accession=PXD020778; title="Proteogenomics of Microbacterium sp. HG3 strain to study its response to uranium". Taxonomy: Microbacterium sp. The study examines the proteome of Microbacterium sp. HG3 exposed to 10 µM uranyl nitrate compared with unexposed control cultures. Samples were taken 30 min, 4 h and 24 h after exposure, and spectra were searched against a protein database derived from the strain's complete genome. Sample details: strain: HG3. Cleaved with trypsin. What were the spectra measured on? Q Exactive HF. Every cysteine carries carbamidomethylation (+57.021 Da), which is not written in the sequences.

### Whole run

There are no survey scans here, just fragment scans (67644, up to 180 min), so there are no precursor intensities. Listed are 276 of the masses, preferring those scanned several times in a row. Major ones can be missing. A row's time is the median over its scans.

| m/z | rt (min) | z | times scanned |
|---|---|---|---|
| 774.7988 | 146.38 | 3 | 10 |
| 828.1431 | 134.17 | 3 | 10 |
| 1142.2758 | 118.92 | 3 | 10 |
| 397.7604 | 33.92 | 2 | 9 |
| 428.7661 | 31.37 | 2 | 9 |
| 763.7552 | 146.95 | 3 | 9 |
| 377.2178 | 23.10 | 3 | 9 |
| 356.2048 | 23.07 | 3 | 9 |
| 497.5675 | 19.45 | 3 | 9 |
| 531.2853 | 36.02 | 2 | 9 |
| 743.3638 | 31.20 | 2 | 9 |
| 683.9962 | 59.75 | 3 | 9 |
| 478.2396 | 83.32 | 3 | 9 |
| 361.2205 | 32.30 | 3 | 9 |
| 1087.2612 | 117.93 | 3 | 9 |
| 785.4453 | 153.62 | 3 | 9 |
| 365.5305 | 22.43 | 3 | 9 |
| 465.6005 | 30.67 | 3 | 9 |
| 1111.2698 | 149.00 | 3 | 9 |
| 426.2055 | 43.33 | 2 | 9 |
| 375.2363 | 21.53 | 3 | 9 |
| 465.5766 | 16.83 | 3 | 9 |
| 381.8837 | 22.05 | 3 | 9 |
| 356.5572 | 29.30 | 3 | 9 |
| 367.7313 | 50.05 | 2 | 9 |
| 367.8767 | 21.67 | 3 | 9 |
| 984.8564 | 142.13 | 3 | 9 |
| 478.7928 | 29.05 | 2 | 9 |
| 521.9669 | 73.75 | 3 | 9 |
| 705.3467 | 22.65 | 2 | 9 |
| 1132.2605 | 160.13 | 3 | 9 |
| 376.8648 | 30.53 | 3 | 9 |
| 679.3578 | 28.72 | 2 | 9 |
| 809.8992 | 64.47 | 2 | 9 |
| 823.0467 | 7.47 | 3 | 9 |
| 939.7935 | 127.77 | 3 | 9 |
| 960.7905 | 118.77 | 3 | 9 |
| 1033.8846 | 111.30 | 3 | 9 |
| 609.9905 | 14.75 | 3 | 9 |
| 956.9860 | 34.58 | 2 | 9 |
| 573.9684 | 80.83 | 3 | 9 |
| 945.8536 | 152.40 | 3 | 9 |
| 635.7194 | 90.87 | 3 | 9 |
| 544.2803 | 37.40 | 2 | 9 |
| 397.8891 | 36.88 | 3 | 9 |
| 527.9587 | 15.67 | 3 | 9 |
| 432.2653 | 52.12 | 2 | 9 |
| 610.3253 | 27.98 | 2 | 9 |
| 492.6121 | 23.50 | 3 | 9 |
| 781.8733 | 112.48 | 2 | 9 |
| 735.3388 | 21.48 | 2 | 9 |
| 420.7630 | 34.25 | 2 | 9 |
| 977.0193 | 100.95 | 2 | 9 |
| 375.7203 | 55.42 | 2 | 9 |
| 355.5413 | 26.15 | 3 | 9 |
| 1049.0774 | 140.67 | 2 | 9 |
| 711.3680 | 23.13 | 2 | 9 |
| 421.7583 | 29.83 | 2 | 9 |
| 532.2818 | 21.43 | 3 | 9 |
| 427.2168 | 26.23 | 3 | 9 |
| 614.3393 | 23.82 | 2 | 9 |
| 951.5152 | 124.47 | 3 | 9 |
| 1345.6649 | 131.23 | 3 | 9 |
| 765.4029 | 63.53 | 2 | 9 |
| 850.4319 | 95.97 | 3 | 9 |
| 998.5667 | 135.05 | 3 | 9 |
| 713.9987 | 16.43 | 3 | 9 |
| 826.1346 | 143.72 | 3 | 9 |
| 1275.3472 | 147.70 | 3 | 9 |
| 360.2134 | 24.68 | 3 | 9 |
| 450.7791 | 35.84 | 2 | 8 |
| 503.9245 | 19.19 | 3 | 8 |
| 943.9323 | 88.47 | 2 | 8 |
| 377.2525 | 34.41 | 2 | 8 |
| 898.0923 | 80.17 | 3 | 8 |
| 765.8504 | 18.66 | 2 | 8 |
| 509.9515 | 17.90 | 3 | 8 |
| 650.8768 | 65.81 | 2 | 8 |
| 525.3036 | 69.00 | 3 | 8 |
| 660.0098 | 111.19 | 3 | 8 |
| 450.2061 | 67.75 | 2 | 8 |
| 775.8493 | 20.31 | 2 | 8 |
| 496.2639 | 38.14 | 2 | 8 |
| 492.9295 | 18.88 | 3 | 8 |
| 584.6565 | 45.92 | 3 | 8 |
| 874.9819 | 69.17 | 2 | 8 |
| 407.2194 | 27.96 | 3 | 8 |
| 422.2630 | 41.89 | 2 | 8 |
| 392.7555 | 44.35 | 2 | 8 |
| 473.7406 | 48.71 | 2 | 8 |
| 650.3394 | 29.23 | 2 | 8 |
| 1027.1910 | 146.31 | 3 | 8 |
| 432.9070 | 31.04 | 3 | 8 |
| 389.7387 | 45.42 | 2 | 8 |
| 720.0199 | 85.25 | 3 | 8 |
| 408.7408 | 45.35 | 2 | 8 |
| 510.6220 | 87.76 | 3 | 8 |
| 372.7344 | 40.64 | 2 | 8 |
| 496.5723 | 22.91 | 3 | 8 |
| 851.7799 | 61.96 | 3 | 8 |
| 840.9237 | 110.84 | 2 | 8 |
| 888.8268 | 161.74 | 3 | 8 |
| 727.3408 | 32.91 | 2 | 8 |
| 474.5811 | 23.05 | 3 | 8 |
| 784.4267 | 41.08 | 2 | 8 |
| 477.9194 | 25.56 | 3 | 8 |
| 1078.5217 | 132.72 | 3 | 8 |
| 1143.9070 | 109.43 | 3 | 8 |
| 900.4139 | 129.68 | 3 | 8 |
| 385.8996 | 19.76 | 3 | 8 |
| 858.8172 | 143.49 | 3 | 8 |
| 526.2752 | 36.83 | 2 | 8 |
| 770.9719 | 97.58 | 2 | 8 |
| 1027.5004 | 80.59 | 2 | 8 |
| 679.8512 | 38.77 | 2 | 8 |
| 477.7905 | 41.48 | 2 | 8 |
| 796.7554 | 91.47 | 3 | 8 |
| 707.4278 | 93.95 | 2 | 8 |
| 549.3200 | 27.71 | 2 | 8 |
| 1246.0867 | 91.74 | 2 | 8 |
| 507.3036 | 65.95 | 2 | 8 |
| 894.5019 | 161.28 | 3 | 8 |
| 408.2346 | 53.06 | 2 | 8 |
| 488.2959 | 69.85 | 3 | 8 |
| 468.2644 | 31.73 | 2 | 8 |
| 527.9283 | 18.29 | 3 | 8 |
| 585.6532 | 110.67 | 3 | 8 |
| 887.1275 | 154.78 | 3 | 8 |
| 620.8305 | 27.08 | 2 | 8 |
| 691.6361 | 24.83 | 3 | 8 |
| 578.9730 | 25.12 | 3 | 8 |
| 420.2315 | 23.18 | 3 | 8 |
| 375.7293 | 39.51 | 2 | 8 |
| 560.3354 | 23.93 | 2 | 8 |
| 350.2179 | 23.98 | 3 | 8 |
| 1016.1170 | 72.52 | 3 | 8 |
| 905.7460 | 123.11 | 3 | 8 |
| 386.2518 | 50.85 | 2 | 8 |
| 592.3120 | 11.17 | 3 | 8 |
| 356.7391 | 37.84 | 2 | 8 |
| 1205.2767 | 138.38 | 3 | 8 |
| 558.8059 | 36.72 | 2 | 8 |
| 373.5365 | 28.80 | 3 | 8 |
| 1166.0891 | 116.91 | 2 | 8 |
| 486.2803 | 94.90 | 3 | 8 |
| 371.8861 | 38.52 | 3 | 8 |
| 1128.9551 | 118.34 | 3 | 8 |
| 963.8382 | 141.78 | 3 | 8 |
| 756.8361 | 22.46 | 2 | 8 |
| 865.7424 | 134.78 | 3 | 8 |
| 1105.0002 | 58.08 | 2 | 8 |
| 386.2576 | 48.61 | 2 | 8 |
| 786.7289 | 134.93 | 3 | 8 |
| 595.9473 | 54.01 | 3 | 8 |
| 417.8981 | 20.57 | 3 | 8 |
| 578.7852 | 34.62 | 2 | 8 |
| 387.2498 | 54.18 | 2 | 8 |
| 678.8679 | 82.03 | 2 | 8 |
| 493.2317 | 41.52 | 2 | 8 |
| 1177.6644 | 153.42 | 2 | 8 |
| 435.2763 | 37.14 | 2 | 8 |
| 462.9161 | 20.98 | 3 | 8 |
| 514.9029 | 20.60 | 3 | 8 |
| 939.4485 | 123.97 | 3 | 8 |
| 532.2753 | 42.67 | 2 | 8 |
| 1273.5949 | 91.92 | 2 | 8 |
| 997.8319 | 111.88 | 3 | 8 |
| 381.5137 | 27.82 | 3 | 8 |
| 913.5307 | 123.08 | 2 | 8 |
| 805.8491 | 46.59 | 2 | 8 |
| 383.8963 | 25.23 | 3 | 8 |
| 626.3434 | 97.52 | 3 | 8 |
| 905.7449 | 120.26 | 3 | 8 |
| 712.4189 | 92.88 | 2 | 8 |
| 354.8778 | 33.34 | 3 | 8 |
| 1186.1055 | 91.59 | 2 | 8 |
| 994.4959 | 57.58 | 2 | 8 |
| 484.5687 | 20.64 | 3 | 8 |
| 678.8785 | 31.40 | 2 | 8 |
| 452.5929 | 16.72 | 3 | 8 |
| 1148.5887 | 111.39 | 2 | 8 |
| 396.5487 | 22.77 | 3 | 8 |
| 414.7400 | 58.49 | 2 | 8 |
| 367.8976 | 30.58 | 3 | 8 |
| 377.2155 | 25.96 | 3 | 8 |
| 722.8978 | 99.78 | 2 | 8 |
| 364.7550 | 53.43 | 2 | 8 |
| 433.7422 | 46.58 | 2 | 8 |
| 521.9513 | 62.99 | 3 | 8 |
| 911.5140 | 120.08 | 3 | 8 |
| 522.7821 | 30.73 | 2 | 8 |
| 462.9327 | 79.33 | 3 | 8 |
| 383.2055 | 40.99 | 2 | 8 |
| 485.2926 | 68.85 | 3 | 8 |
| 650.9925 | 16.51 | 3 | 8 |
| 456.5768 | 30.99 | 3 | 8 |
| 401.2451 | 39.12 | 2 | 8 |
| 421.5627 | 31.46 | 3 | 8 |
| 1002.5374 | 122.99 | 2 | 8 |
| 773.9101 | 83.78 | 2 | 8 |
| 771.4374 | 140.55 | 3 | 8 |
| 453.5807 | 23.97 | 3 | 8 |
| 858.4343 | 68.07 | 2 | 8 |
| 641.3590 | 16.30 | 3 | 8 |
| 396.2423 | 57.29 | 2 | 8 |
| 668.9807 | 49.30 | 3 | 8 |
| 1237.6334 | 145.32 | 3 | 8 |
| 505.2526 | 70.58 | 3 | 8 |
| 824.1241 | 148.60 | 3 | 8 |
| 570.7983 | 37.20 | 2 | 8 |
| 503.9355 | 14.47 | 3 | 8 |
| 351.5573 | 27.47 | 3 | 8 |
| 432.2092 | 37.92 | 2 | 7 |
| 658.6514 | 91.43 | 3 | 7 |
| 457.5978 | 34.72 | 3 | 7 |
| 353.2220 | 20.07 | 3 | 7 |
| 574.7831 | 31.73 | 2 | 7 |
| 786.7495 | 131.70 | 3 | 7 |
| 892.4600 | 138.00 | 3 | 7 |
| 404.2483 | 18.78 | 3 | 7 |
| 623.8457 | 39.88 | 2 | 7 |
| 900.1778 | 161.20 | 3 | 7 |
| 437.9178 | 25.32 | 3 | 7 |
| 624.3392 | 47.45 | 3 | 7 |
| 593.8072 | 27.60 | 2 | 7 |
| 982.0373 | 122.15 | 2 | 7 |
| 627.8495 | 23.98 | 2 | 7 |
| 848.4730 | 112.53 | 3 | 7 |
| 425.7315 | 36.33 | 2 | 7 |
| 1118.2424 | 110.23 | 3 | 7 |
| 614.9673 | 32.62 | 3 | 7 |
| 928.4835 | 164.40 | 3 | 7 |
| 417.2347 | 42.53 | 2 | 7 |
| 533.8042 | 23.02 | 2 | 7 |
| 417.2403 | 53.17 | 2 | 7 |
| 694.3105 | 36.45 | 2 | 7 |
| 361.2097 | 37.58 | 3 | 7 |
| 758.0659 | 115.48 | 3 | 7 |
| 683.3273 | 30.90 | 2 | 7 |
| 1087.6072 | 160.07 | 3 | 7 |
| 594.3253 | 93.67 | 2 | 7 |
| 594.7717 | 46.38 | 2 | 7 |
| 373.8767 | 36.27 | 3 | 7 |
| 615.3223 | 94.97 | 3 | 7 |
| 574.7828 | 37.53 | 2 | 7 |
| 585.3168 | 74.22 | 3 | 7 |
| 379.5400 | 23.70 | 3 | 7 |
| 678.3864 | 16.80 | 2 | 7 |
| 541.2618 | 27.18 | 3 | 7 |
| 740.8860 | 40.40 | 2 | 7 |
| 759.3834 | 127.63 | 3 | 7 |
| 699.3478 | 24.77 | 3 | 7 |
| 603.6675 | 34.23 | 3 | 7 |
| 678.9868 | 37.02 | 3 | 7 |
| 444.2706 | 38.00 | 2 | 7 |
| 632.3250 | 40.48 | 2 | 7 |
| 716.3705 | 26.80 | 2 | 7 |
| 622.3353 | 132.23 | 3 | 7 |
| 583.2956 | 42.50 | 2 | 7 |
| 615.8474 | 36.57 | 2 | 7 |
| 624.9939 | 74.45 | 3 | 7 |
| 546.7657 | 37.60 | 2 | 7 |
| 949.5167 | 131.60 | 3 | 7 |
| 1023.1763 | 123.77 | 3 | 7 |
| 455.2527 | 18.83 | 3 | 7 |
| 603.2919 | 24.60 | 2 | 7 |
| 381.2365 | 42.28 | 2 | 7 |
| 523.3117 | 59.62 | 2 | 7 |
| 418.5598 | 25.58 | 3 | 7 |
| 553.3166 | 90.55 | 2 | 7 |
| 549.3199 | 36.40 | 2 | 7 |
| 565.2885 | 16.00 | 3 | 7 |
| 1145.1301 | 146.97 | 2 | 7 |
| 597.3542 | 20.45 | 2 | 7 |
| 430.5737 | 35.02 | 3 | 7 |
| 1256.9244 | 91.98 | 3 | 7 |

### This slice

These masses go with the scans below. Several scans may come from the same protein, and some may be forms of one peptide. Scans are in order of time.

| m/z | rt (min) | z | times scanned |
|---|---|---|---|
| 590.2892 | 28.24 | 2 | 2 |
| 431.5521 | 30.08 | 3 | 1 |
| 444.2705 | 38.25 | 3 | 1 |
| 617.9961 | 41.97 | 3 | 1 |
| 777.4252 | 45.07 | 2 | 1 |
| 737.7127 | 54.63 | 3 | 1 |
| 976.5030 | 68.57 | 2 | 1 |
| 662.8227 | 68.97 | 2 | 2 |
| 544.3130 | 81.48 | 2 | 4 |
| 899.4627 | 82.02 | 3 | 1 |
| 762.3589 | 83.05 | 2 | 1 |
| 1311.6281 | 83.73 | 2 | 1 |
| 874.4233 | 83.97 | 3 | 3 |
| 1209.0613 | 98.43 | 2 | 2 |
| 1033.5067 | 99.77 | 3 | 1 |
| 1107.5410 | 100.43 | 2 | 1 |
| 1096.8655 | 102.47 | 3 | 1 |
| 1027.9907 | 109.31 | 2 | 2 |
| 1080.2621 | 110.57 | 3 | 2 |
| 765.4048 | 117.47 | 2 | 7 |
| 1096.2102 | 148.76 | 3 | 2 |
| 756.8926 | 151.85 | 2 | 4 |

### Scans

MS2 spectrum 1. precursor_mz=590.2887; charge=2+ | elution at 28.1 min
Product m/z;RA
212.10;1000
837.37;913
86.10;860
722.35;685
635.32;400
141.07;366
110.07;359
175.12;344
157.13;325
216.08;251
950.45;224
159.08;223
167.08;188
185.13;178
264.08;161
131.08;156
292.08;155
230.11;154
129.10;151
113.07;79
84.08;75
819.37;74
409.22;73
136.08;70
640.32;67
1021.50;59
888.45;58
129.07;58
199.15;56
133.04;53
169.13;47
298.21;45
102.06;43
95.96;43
Sequence: GTALDSPEAYR
Posterior probability: 0.99
Interpreted peaks: 212.10 is b3-H2O; 837.37 is y7; 86.10 is Imm-L/I; 722.35 is y6; 635.32 is y5; 141.07 is b2-H2O; 175.12 is y1; 157.13 is internal-AL-CO; 159.08 is b2; 185.13 is internal-AL; 131.08 is a2; 230.11 is b3; 819.37 is y7-H2O; 409.22 is y3; 136.08 is Imm-Y; 1021.50 is y9; 102.06 is Imm-E

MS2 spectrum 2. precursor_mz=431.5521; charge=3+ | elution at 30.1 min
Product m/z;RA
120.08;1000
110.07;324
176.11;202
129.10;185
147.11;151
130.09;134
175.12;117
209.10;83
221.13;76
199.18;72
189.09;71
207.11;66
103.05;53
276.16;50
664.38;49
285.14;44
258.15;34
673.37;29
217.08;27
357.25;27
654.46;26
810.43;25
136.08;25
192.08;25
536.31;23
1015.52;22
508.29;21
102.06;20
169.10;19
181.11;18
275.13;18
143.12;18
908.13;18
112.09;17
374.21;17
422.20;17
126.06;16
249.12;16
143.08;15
Sequence: FTSFHHFLEK
Posterior probability: 0.99
Interpreted peaks: 120.08 is Imm-F; 110.07 is Imm-H; 129.10 is y1-H2O; 147.11 is y1; 130.09 is y1-NH3; 221.13 is a2; 189.09 is internal-TS; 276.16 is y2; 258.15 is y2-H2O; 673.37 is y5; 810.43 is y6; 536.31 is y4; 102.06 is Imm-E; 275.13 is internal-HH; 422.20 is internal-FHH; 249.12 is b2

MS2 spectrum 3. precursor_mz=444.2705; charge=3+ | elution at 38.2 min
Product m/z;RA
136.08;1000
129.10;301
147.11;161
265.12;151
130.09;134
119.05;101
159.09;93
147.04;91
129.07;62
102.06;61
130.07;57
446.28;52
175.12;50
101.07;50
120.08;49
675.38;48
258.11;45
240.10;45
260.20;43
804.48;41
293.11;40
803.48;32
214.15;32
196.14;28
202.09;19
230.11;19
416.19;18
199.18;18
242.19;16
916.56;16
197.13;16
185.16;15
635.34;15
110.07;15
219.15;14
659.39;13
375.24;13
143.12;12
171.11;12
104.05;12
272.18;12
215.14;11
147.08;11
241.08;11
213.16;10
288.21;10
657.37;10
Sequence: KLTGIASGVGWIK selected as M+1
Posterior probability: 0.75
Interpreted peaks: 129.10 is y1-H2O; 147.11 is y1; 130.09 is y1-NH3; 159.09 is Imm-W; 446.28 is y3; 260.20 is y2; 242.19 is b2; 659.39 is y6

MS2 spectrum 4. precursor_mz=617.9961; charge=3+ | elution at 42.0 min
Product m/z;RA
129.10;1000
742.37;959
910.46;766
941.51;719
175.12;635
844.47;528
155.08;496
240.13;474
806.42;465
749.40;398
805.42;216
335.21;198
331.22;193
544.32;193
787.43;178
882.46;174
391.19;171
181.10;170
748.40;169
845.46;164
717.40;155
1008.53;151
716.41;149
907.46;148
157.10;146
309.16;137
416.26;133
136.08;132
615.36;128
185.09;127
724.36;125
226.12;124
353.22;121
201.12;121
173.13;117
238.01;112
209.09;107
Sequence: ERDLIDPAPGATAQGIAR selected as M+1
Posterior probability: 0.99
Interpreted peaks: 742.37 is b6; 910.46 is b8; 941.51 is y10; 175.12 is y1; 844.47 is y9; 155.08 is internal-PG; 544.32 is y5; 787.43 is y8; 882.46 is a8; 717.40 is y15-NH3 2+; 716.41 is y7; 416.26 is y4; 615.36 is y6; 724.36 is b6-H2O; 226.12 is internal-APG

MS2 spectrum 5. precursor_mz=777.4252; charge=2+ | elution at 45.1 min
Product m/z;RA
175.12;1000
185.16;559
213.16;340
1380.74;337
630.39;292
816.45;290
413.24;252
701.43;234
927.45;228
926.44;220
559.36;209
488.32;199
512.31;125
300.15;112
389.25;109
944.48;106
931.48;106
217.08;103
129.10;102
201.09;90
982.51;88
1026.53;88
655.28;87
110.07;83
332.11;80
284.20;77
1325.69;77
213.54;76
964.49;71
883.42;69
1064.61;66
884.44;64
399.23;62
Sequence: VIAEVVPAREWER
Posterior probability: 0.99
Interpreted peaks: 175.12 is y1; 185.16 is a2; 213.16 is b2; 413.24 is b4; 927.45 is y7-NH3 isotope; 926.44 is y7-NH3; 512.31 is b5; 300.15 is internal-AEV; 201.09 is internal-AE; 284.20 is b3; 1064.61 is b10; 399.23 is internal-AEVV
Probably mixed in: EGGDTGRPIVSDDTDDAAAVTIR, charge 3, m/z 777.71; its peaks: 389.25 is y3; 488.32 is y4; 559.36 is y5; 630.39 is y6; 701.43 is y7; 816.45 is y8; 883.42 is b9; 931.48 is y9

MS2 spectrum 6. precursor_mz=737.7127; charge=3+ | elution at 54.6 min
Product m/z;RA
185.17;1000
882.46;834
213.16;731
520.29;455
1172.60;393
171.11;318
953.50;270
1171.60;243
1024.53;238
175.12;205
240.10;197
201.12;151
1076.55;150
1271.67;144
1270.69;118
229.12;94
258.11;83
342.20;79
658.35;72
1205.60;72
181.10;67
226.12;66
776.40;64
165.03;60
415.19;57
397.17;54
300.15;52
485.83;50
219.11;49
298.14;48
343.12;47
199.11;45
Sequence: IVEQGPTSEVFAAPQHPFTR
Posterior probability: 0.90
Interpreted peaks: 185.17 is a2; 882.46 is y7; 213.16 is b2; 520.29 is y4; 171.11 is internal-PT-CO; 953.50 is y8; 1171.60 is y10; 1024.53 is y9; 175.12 is y1; 240.10 is internal-EQ-H2O; 201.12 is internal-VE-CO; 229.12 is internal-VE; 258.11 is internal-EQ; 342.20 is b3; 181.10 is internal-PT-H2O; 226.12 is internal-PQ; 219.11 is internal-FA; 199.11 is internal-PT

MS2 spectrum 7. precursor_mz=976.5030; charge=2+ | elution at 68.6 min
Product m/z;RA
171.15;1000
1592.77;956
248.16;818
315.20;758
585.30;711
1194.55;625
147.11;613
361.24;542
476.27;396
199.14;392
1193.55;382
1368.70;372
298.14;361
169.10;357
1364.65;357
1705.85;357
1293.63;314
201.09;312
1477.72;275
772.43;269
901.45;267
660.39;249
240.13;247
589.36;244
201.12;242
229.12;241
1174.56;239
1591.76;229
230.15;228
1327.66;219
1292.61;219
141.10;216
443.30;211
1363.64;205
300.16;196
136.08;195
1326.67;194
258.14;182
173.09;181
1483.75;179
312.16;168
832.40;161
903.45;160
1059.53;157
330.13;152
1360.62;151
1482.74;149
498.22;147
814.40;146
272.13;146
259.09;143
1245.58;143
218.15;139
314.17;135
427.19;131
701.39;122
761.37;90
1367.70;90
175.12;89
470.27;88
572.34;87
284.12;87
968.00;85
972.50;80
Sequence: RDVVDTQSYEVALDLTK
Posterior probability: 0.99
Interpreted peaks: 248.16 is y2; 585.30 is b5; 147.11 is y1; 361.24 is y3; 476.27 is y4; 1193.55 is b10; 1293.63 is b11 isotope; 660.39 is y6; 589.36 is y5; 1591.76 is b14; 230.15 is y2-H2O; 1292.61 is b11; 1363.64 is b12; 300.16 is internal-EVA; 136.08 is Imm-Y; 1483.75 is y13 isotope; 903.45 is b16 2+; 1482.74 is y13; 814.40 is b7; 272.13 is b2; 314.17 is internal-DVV; 1367.70 is y12; 470.27 is b4; 968.00 is prec-NH3 2+

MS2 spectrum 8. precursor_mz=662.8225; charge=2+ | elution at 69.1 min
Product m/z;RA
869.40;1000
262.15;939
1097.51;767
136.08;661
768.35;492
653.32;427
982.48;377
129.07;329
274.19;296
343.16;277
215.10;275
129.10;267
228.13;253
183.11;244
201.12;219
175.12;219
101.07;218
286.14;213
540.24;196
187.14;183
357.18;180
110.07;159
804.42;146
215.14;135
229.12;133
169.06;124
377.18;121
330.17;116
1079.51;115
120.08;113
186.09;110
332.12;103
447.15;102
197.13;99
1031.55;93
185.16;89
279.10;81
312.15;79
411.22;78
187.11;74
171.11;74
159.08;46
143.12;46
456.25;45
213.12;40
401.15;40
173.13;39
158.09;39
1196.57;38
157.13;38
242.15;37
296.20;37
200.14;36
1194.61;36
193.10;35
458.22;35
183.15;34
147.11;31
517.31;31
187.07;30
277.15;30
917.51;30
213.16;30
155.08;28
Sequence: GAVDLTDLYDSR
Posterior probability: 0.99
Interpreted peaks: 869.40 is y7; 262.15 is y2; 1097.51 is y9; 136.08 is Imm-Y; 768.35 is y6; 653.32 is y5; 982.48 is y8; 129.07 is b2; 343.16 is b4; 215.10 is internal-VD; 228.13 is b3; 201.12 is internal-DL-CO; 175.12 is y1; 101.07 is a2; 286.14 is internal-AVD; 540.24 is y4; 187.14 is internal-LT-CO; 215.14 is internal-LT; 229.12 is internal-DL; 377.18 is y3; 330.17 is internal-DLT; 1079.51 is y9-H2O; 197.13 is internal-LT-H2O; 279.10 is internal-YD; 312.15 is internal-DLT-H2O; 187.11 is internal-VD-CO; 171.11 is internal-AV; 143.12 is internal-AV-CO; 456.25 is b5; 158.09 is y1-NH3; 1196.57 is y10; 200.14 is a3; 277.15 is internal-LY

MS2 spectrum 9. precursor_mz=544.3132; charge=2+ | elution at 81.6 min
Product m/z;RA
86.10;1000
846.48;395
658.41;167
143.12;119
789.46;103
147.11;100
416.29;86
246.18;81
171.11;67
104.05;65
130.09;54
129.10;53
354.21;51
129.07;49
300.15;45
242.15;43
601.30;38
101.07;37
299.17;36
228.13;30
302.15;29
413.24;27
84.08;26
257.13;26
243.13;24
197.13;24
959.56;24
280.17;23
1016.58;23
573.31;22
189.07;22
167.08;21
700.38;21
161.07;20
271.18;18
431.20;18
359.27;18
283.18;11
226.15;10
Sequence: AGLGMLEGLVK
Posterior probability: 0.99
Source protein: Uracil phosphoribosyltransferase (upp, A0ACD4B8R1, Microbacterium maritypicum)
Interpreted peaks: 86.10 is Imm-L/I; 846.48 is y8; 658.41 is y6; 143.12 is internal-GL-CO; 789.46 is y7; 147.11 is y1; 416.29 is y4; 246.18 is y2; 171.11 is internal-GL; 104.05 is Imm-M; 130.09 is y1-NH3; 129.10 is y1-H2O; 129.07 is b2; 300.15 is internal-LEG; 242.15 is b3; 101.07 is a2; 299.17 is b4; 228.13 is internal-GLG; 302.15 is internal-LGM; 413.24 is internal-LEGL; 84.08 is Imm-K-NH3; 243.13 is internal-LE; 959.56 is y9; 1016.58 is y10; 189.07 is internal-GM; 161.07 is internal-GM-CO; 271.18 is a4; 431.20 is internal-GMLE; 359.27 is y3

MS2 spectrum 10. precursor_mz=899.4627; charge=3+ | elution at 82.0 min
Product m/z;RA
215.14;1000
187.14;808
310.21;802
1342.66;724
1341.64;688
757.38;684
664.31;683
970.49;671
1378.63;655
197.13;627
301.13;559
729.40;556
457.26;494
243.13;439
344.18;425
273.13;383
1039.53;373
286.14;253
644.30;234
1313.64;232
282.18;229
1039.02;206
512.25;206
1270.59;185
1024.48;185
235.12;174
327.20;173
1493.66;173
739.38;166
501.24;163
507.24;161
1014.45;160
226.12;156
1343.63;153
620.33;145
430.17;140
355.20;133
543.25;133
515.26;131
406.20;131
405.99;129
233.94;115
Sequence: ITLEYHPIAILDRFSQGTEYSSR
Posterior probability: 0.90
Interpreted peaks: 215.14 is b2; 187.14 is a2; 310.21 is b3-H2O; 757.38 is b6; 970.49 is y17 2+; 197.13 is b2-H2O; 301.13 is internal-YH; 457.26 is b4; 243.13 is internal-LE; 344.18 is internal-TLE; 273.13 is internal-YH-CO; 282.18 is internal-PIA; 1039.02 is y18 2+; 512.25 is y4; 235.12 is internal-HP; 739.38 is b6-H2O; 507.24 is internal-TLEY; 1014.45 is y9; 620.33 is b5; 430.17 is internal-EYH; 406.20 is internal-LEY

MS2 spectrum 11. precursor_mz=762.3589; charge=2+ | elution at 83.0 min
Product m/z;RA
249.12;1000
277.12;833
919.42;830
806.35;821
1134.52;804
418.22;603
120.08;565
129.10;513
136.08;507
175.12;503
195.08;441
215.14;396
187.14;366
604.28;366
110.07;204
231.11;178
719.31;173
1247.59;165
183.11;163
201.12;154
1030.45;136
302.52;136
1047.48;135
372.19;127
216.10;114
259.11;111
Sequence: EFLSQLSDADWGR
Posterior probability: 0.99
Interpreted peaks: 249.12 is a2; 277.12 is b2; 919.42 is y8; 806.35 is y7; 1134.52 is y10; 418.22 is y3; 120.08 is Imm-F; 175.12 is y1; 604.28 is y5; 719.31 is y6; 1247.59 is y11; 183.11 is internal-LS-H2O; 201.12 is internal-LS; 1030.45 is y9-NH3; 1047.48 is y9; 372.19 is b3-H2O; 216.10 is internal-SQ; 259.11 is b2-H2O

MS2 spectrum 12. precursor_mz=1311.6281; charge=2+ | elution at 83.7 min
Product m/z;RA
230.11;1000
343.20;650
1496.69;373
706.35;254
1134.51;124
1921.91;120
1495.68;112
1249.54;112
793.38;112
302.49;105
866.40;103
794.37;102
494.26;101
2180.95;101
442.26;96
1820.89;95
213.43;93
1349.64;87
Sequence: TQLVSGDTGPAVFVDFGHSPDAFEK selected as M+1
Posterior probability: 0.90
Interpreted peaks: 230.11 is b2; 343.20 is b3; 1496.69 is y13 isotope; 706.35 is y6; 1134.51 is y10; 1495.68 is y13; 1249.54 is y11; 793.38 is y7; 494.26 is y4; 442.26 is b4

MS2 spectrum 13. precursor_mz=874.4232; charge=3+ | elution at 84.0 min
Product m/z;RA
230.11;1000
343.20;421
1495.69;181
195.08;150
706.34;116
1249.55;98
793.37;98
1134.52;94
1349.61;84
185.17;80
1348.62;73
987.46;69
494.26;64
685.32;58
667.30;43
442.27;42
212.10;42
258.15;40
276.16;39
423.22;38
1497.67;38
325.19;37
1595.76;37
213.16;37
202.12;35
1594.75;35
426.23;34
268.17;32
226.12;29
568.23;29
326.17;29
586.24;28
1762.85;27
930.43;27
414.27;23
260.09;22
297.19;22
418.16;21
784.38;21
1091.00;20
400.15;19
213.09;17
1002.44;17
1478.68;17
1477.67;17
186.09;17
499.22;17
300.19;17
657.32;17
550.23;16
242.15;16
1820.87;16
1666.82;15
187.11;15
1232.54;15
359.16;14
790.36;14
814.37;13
Sequence: TQLVSGDTGPAVFVDFGHSPDAFEK
Posterior probability: 0.99
Interpreted peaks: 230.11 is b2; 343.20 is b3; 1495.69 is y13; 706.34 is y6; 1249.55 is y11; 793.37 is y7; 1134.52 is y10; 185.17 is internal-LV-CO; 1348.62 is y12; 987.46 is y9; 494.26 is y4; 442.27 is b4; 212.10 is b2-H2O; 258.15 is y2-H2O; 276.16 is y2; 423.22 is y3; 325.19 is b3-H2O; 1595.76 is y14 isotope; 213.16 is internal-LV; 202.12 is a2; 1594.75 is y14; 268.17 is internal-PAV; 226.12 is internal-GPA; 326.17 is b3-NH3; 1762.85 is y16; 930.43 is y8; 414.27 is a4; 260.09 is internal-SGD; 784.38 is b8-H2O; 213.09 is b2-NH3; 1478.68 is y13-H2O isotope; 1477.67 is y13-H2O; 300.19 is internal-LVS; 242.15 is internal-QL; 187.11 is internal-VS; 359.16 is internal-VSGD

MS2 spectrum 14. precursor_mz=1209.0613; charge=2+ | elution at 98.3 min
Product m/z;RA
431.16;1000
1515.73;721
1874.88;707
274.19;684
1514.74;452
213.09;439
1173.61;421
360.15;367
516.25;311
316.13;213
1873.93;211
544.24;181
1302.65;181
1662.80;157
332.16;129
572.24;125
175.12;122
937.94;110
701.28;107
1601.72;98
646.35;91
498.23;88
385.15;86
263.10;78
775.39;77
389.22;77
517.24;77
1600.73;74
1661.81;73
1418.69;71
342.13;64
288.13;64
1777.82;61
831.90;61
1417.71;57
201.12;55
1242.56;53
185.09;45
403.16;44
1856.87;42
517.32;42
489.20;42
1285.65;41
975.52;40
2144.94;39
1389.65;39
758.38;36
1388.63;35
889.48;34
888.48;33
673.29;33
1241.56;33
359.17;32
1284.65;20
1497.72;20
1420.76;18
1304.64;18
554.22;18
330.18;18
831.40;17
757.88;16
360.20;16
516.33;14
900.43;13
Sequence: (pyro)-QGFDIPDFPDEPTSLEEKDVR
Posterior probability: 0.99
Interpreted peaks: 431.16 is b4; 1515.73 is y13 isotope; 274.19 is y2; 1514.74 is y13; 213.09 is internal-PD; 1173.61 is y10; 360.15 is internal-PDF; 516.25 is a5; 316.13 is b3; 544.24 is b5; 1302.65 is y11; 572.24 is internal-PDFPD; 175.12 is y1; 701.28 is internal-PDFPDE; 646.35 is y5; 263.10 is internal-FD; 775.39 is y6; 389.22 is y3; 1661.81 is y14; 342.13 is internal-PDE; 288.13 is a3; 201.12 is internal-SL; 185.09 is internal-PD-CO; 403.16 is a4; 1856.87 is y16-NH3; 489.20 is internal-FPDE; 975.52 is y8; 758.38 is y6-NH3; 888.48 is y7; 1284.65 is y11-H2O; 1497.72 is y13-NH3; 831.40 is y14 2+

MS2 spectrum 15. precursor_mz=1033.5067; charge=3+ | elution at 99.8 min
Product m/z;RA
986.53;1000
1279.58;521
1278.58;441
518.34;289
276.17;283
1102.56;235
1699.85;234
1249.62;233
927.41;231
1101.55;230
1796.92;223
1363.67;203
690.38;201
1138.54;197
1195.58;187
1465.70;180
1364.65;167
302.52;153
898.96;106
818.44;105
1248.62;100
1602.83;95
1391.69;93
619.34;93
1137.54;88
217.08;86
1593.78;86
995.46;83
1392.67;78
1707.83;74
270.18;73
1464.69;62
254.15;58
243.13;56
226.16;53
Sequence: none found
A peptide near this m/z would explain some peaks: AKGFDTFCPLGPVIETDFDPAQATIETR, charge 3, m/z 1032.84; its peaks: 276.17 is y2; 619.34 is y5; 690.38 is y6; 818.44 is y7; 927.41 is b8; 986.53 is y9; 1101.55 is y10; 1137.54 is b10; 1248.62 is y11; 1464.69 is y13

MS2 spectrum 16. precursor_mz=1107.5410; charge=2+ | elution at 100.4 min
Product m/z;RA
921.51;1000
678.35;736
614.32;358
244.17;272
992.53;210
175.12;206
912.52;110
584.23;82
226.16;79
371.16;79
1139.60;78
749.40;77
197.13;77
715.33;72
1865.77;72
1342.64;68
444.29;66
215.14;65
Sequence: TGAGADELSSWFAPPLPTGDPK
Posterior probability: 0.90
Source protein: FAD-dependent oxidoreductase (NMQ05_01280, A0ACD4B6F0, Microbacterium maritypicum)
Interpreted peaks: 921.51 is y9; 614.32 is y6; 244.17 is y2; 992.53 is y10; 584.23 is b7-H2O; 226.16 is y2-H2O; 371.16 is internal-PTGD; 1139.60 is y11; 715.33 is b8

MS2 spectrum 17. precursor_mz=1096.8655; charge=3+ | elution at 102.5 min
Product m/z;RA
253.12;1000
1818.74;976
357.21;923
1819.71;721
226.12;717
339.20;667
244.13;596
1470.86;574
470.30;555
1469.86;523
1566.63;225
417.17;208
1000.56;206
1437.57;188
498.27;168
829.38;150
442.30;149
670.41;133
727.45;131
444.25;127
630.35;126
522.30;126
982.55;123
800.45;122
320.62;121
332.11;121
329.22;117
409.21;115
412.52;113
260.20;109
Sequence: unassigned

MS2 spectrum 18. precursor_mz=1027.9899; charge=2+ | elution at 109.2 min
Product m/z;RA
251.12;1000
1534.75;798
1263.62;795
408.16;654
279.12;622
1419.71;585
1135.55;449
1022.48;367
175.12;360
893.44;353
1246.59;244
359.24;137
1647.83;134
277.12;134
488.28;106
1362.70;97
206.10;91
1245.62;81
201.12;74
Sequence: MFEIDGVQLEFEEEALR
Posterior probability: 0.99
Interpreted peaks: 251.12 is a2; 1534.75 is y13; 1263.62 is y10; 408.16 is b3; 279.12 is b2; 1419.71 is y12; 1135.55 is y9; 1022.48 is y8; 175.12 is y1; 893.44 is y7; 1246.59 is y10-NH3; 359.24 is y3; 1647.83 is y14; 277.12 is internal-FE; 488.28 is y4; 1362.70 is y11; 1245.62 is y10-H2O

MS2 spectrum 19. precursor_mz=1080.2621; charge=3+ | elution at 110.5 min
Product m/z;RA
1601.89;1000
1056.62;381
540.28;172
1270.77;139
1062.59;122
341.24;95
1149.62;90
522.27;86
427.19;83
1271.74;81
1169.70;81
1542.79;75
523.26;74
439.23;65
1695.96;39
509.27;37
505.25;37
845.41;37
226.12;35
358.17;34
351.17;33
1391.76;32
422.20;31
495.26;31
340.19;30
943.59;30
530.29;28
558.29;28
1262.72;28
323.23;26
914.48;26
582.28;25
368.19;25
Sequence: GSGNLGLVYAKPAEGGAPGASLTLPALSTLWLR selected as M+1
Posterior probability: 0.60
Interpreted peaks: 1056.62 is y9; 1270.77 is y11; 1169.70 is y10; 1542.79 is b17; 1695.96 is y16; 226.12 is internal-GAP; 914.48 is b10-H2O; 582.28 is b7-NH3

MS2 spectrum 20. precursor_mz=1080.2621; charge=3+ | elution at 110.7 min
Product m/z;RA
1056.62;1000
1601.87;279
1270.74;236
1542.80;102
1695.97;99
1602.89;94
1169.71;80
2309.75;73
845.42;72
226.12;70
Sequence: GSGNLGLVYAKPAEGGAPGASLTLPALSTLWLR selected as M+1
Posterior probability: 0.60
Interpreted peaks: 1056.62 is y9; 1270.74 is y11; 1542.80 is b17; 1695.97 is y16; 1169.71 is y10; 226.12 is internal-GAP

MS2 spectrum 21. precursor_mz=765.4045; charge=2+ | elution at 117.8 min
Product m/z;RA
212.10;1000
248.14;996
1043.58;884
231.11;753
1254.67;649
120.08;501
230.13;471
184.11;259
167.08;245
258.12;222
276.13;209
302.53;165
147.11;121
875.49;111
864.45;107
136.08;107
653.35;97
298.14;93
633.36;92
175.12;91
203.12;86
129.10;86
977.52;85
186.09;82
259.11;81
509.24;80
Sequence: QFPNPAELLELMK
Posterior probability: 0.90
Interpreted peaks: 212.10 is internal-PN; 248.14 is a2; 1043.58 is y9; 1254.67 is y11; 120.08 is Imm-F; 184.11 is internal-PN-CO; 258.12 is b2-H2O; 276.13 is b2; 147.11 is y1; 875.49 is y7; 653.35 is internal-PAELLE; 298.14 is internal-PAE; 633.36 is y5; 129.10 is y1-H2O; 259.11 is b2-NH3; 509.24 is internal-PNPAE

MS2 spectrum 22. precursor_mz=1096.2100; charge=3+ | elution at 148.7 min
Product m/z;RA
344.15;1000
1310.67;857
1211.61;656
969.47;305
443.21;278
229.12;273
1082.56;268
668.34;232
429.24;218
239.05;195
Sequence: LDDIVMFSALSEDDLAQIVELSVDQLHDR
Posterior probability: 0.90
Interpreted peaks: 344.15 is b3; 1310.67 is y11; 1211.61 is y10; 969.47 is y8; 443.21 is internal-DDIV; 229.12 is b2; 1082.56 is y9; 668.34 is y5; 429.24 is internal-VELS

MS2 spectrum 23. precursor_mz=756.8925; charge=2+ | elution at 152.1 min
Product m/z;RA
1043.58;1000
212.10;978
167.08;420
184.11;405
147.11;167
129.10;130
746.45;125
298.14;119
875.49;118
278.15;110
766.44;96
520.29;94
Against scan 21, the neutral mass is about 17.02 Da lighter. Recurring here: scan 21's y1, y7 and y9.
Sequence: (pyro)-QFPNPAELLELMK
Posterior probability: 0.99
Interpreted peaks: 1043.58 is y9; 212.10 is internal-PN; 184.11 is internal-PN-CO; 147.11 is y1; 129.10 is y1-H2O; 746.45 is y6; 298.14 is internal-PAE; 875.49 is y7; 278.15 is y2; 520.29 is y4

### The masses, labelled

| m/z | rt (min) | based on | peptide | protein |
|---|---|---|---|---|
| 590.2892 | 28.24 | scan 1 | GTALDSPEAYR | - |
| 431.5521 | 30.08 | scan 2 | FTSFHHFLEK | - |
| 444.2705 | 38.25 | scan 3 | KLTGIASGVGWIK selected as M+1 (uncertain) | - |
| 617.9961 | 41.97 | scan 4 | ERDLIDPAPGATAQGIAR selected as M+1 | - |
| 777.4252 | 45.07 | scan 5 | VIAEVVPAREWER | - |
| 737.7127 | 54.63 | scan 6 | IVEQGPTSEVFAAPQHPFTR | - |
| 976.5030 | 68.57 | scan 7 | RDVVDTQSYEVALDLTK | - |
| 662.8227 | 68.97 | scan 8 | GAVDLTDLYDSR | - |
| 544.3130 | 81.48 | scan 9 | AGLGMLEGLVK | upp |
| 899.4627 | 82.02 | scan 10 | ITLEYHPIAILDRFSQGTEYSSR | - |
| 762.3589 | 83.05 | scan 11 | EFLSQLSDADWGR | - |
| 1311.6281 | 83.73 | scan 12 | TQLVSGDTGPAVFVDFGHSPDAFEK selected as M+1 | - |
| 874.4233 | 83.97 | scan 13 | TQLVSGDTGPAVFVDFGHSPDAFEK | - |
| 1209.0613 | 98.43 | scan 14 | (pyro)-QGFDIPDFPDEPTSLEEKDVR | - |
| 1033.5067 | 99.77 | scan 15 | no label | - |
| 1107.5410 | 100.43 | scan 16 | TGAGADELSSWFAPPLPTGDPK | FAD-dependent oxidoreductase (A0ACD4B6F0) |
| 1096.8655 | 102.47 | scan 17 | no label | - |
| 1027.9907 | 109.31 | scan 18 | MFEIDGVQLEFEEEALR | - |
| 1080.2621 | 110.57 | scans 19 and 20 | GSGNLGLVYAKPAEGGAPGASLTLPALSTLWLR selected as M+1 (uncertain) | - |
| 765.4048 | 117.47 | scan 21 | QFPNPAELLELMK | - |
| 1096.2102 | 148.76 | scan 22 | LDDIVMFSALSEDDLAQIVELSVDQLHDR | - |
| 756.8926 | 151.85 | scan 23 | (pyro)-QFPNPAELLELMK | - |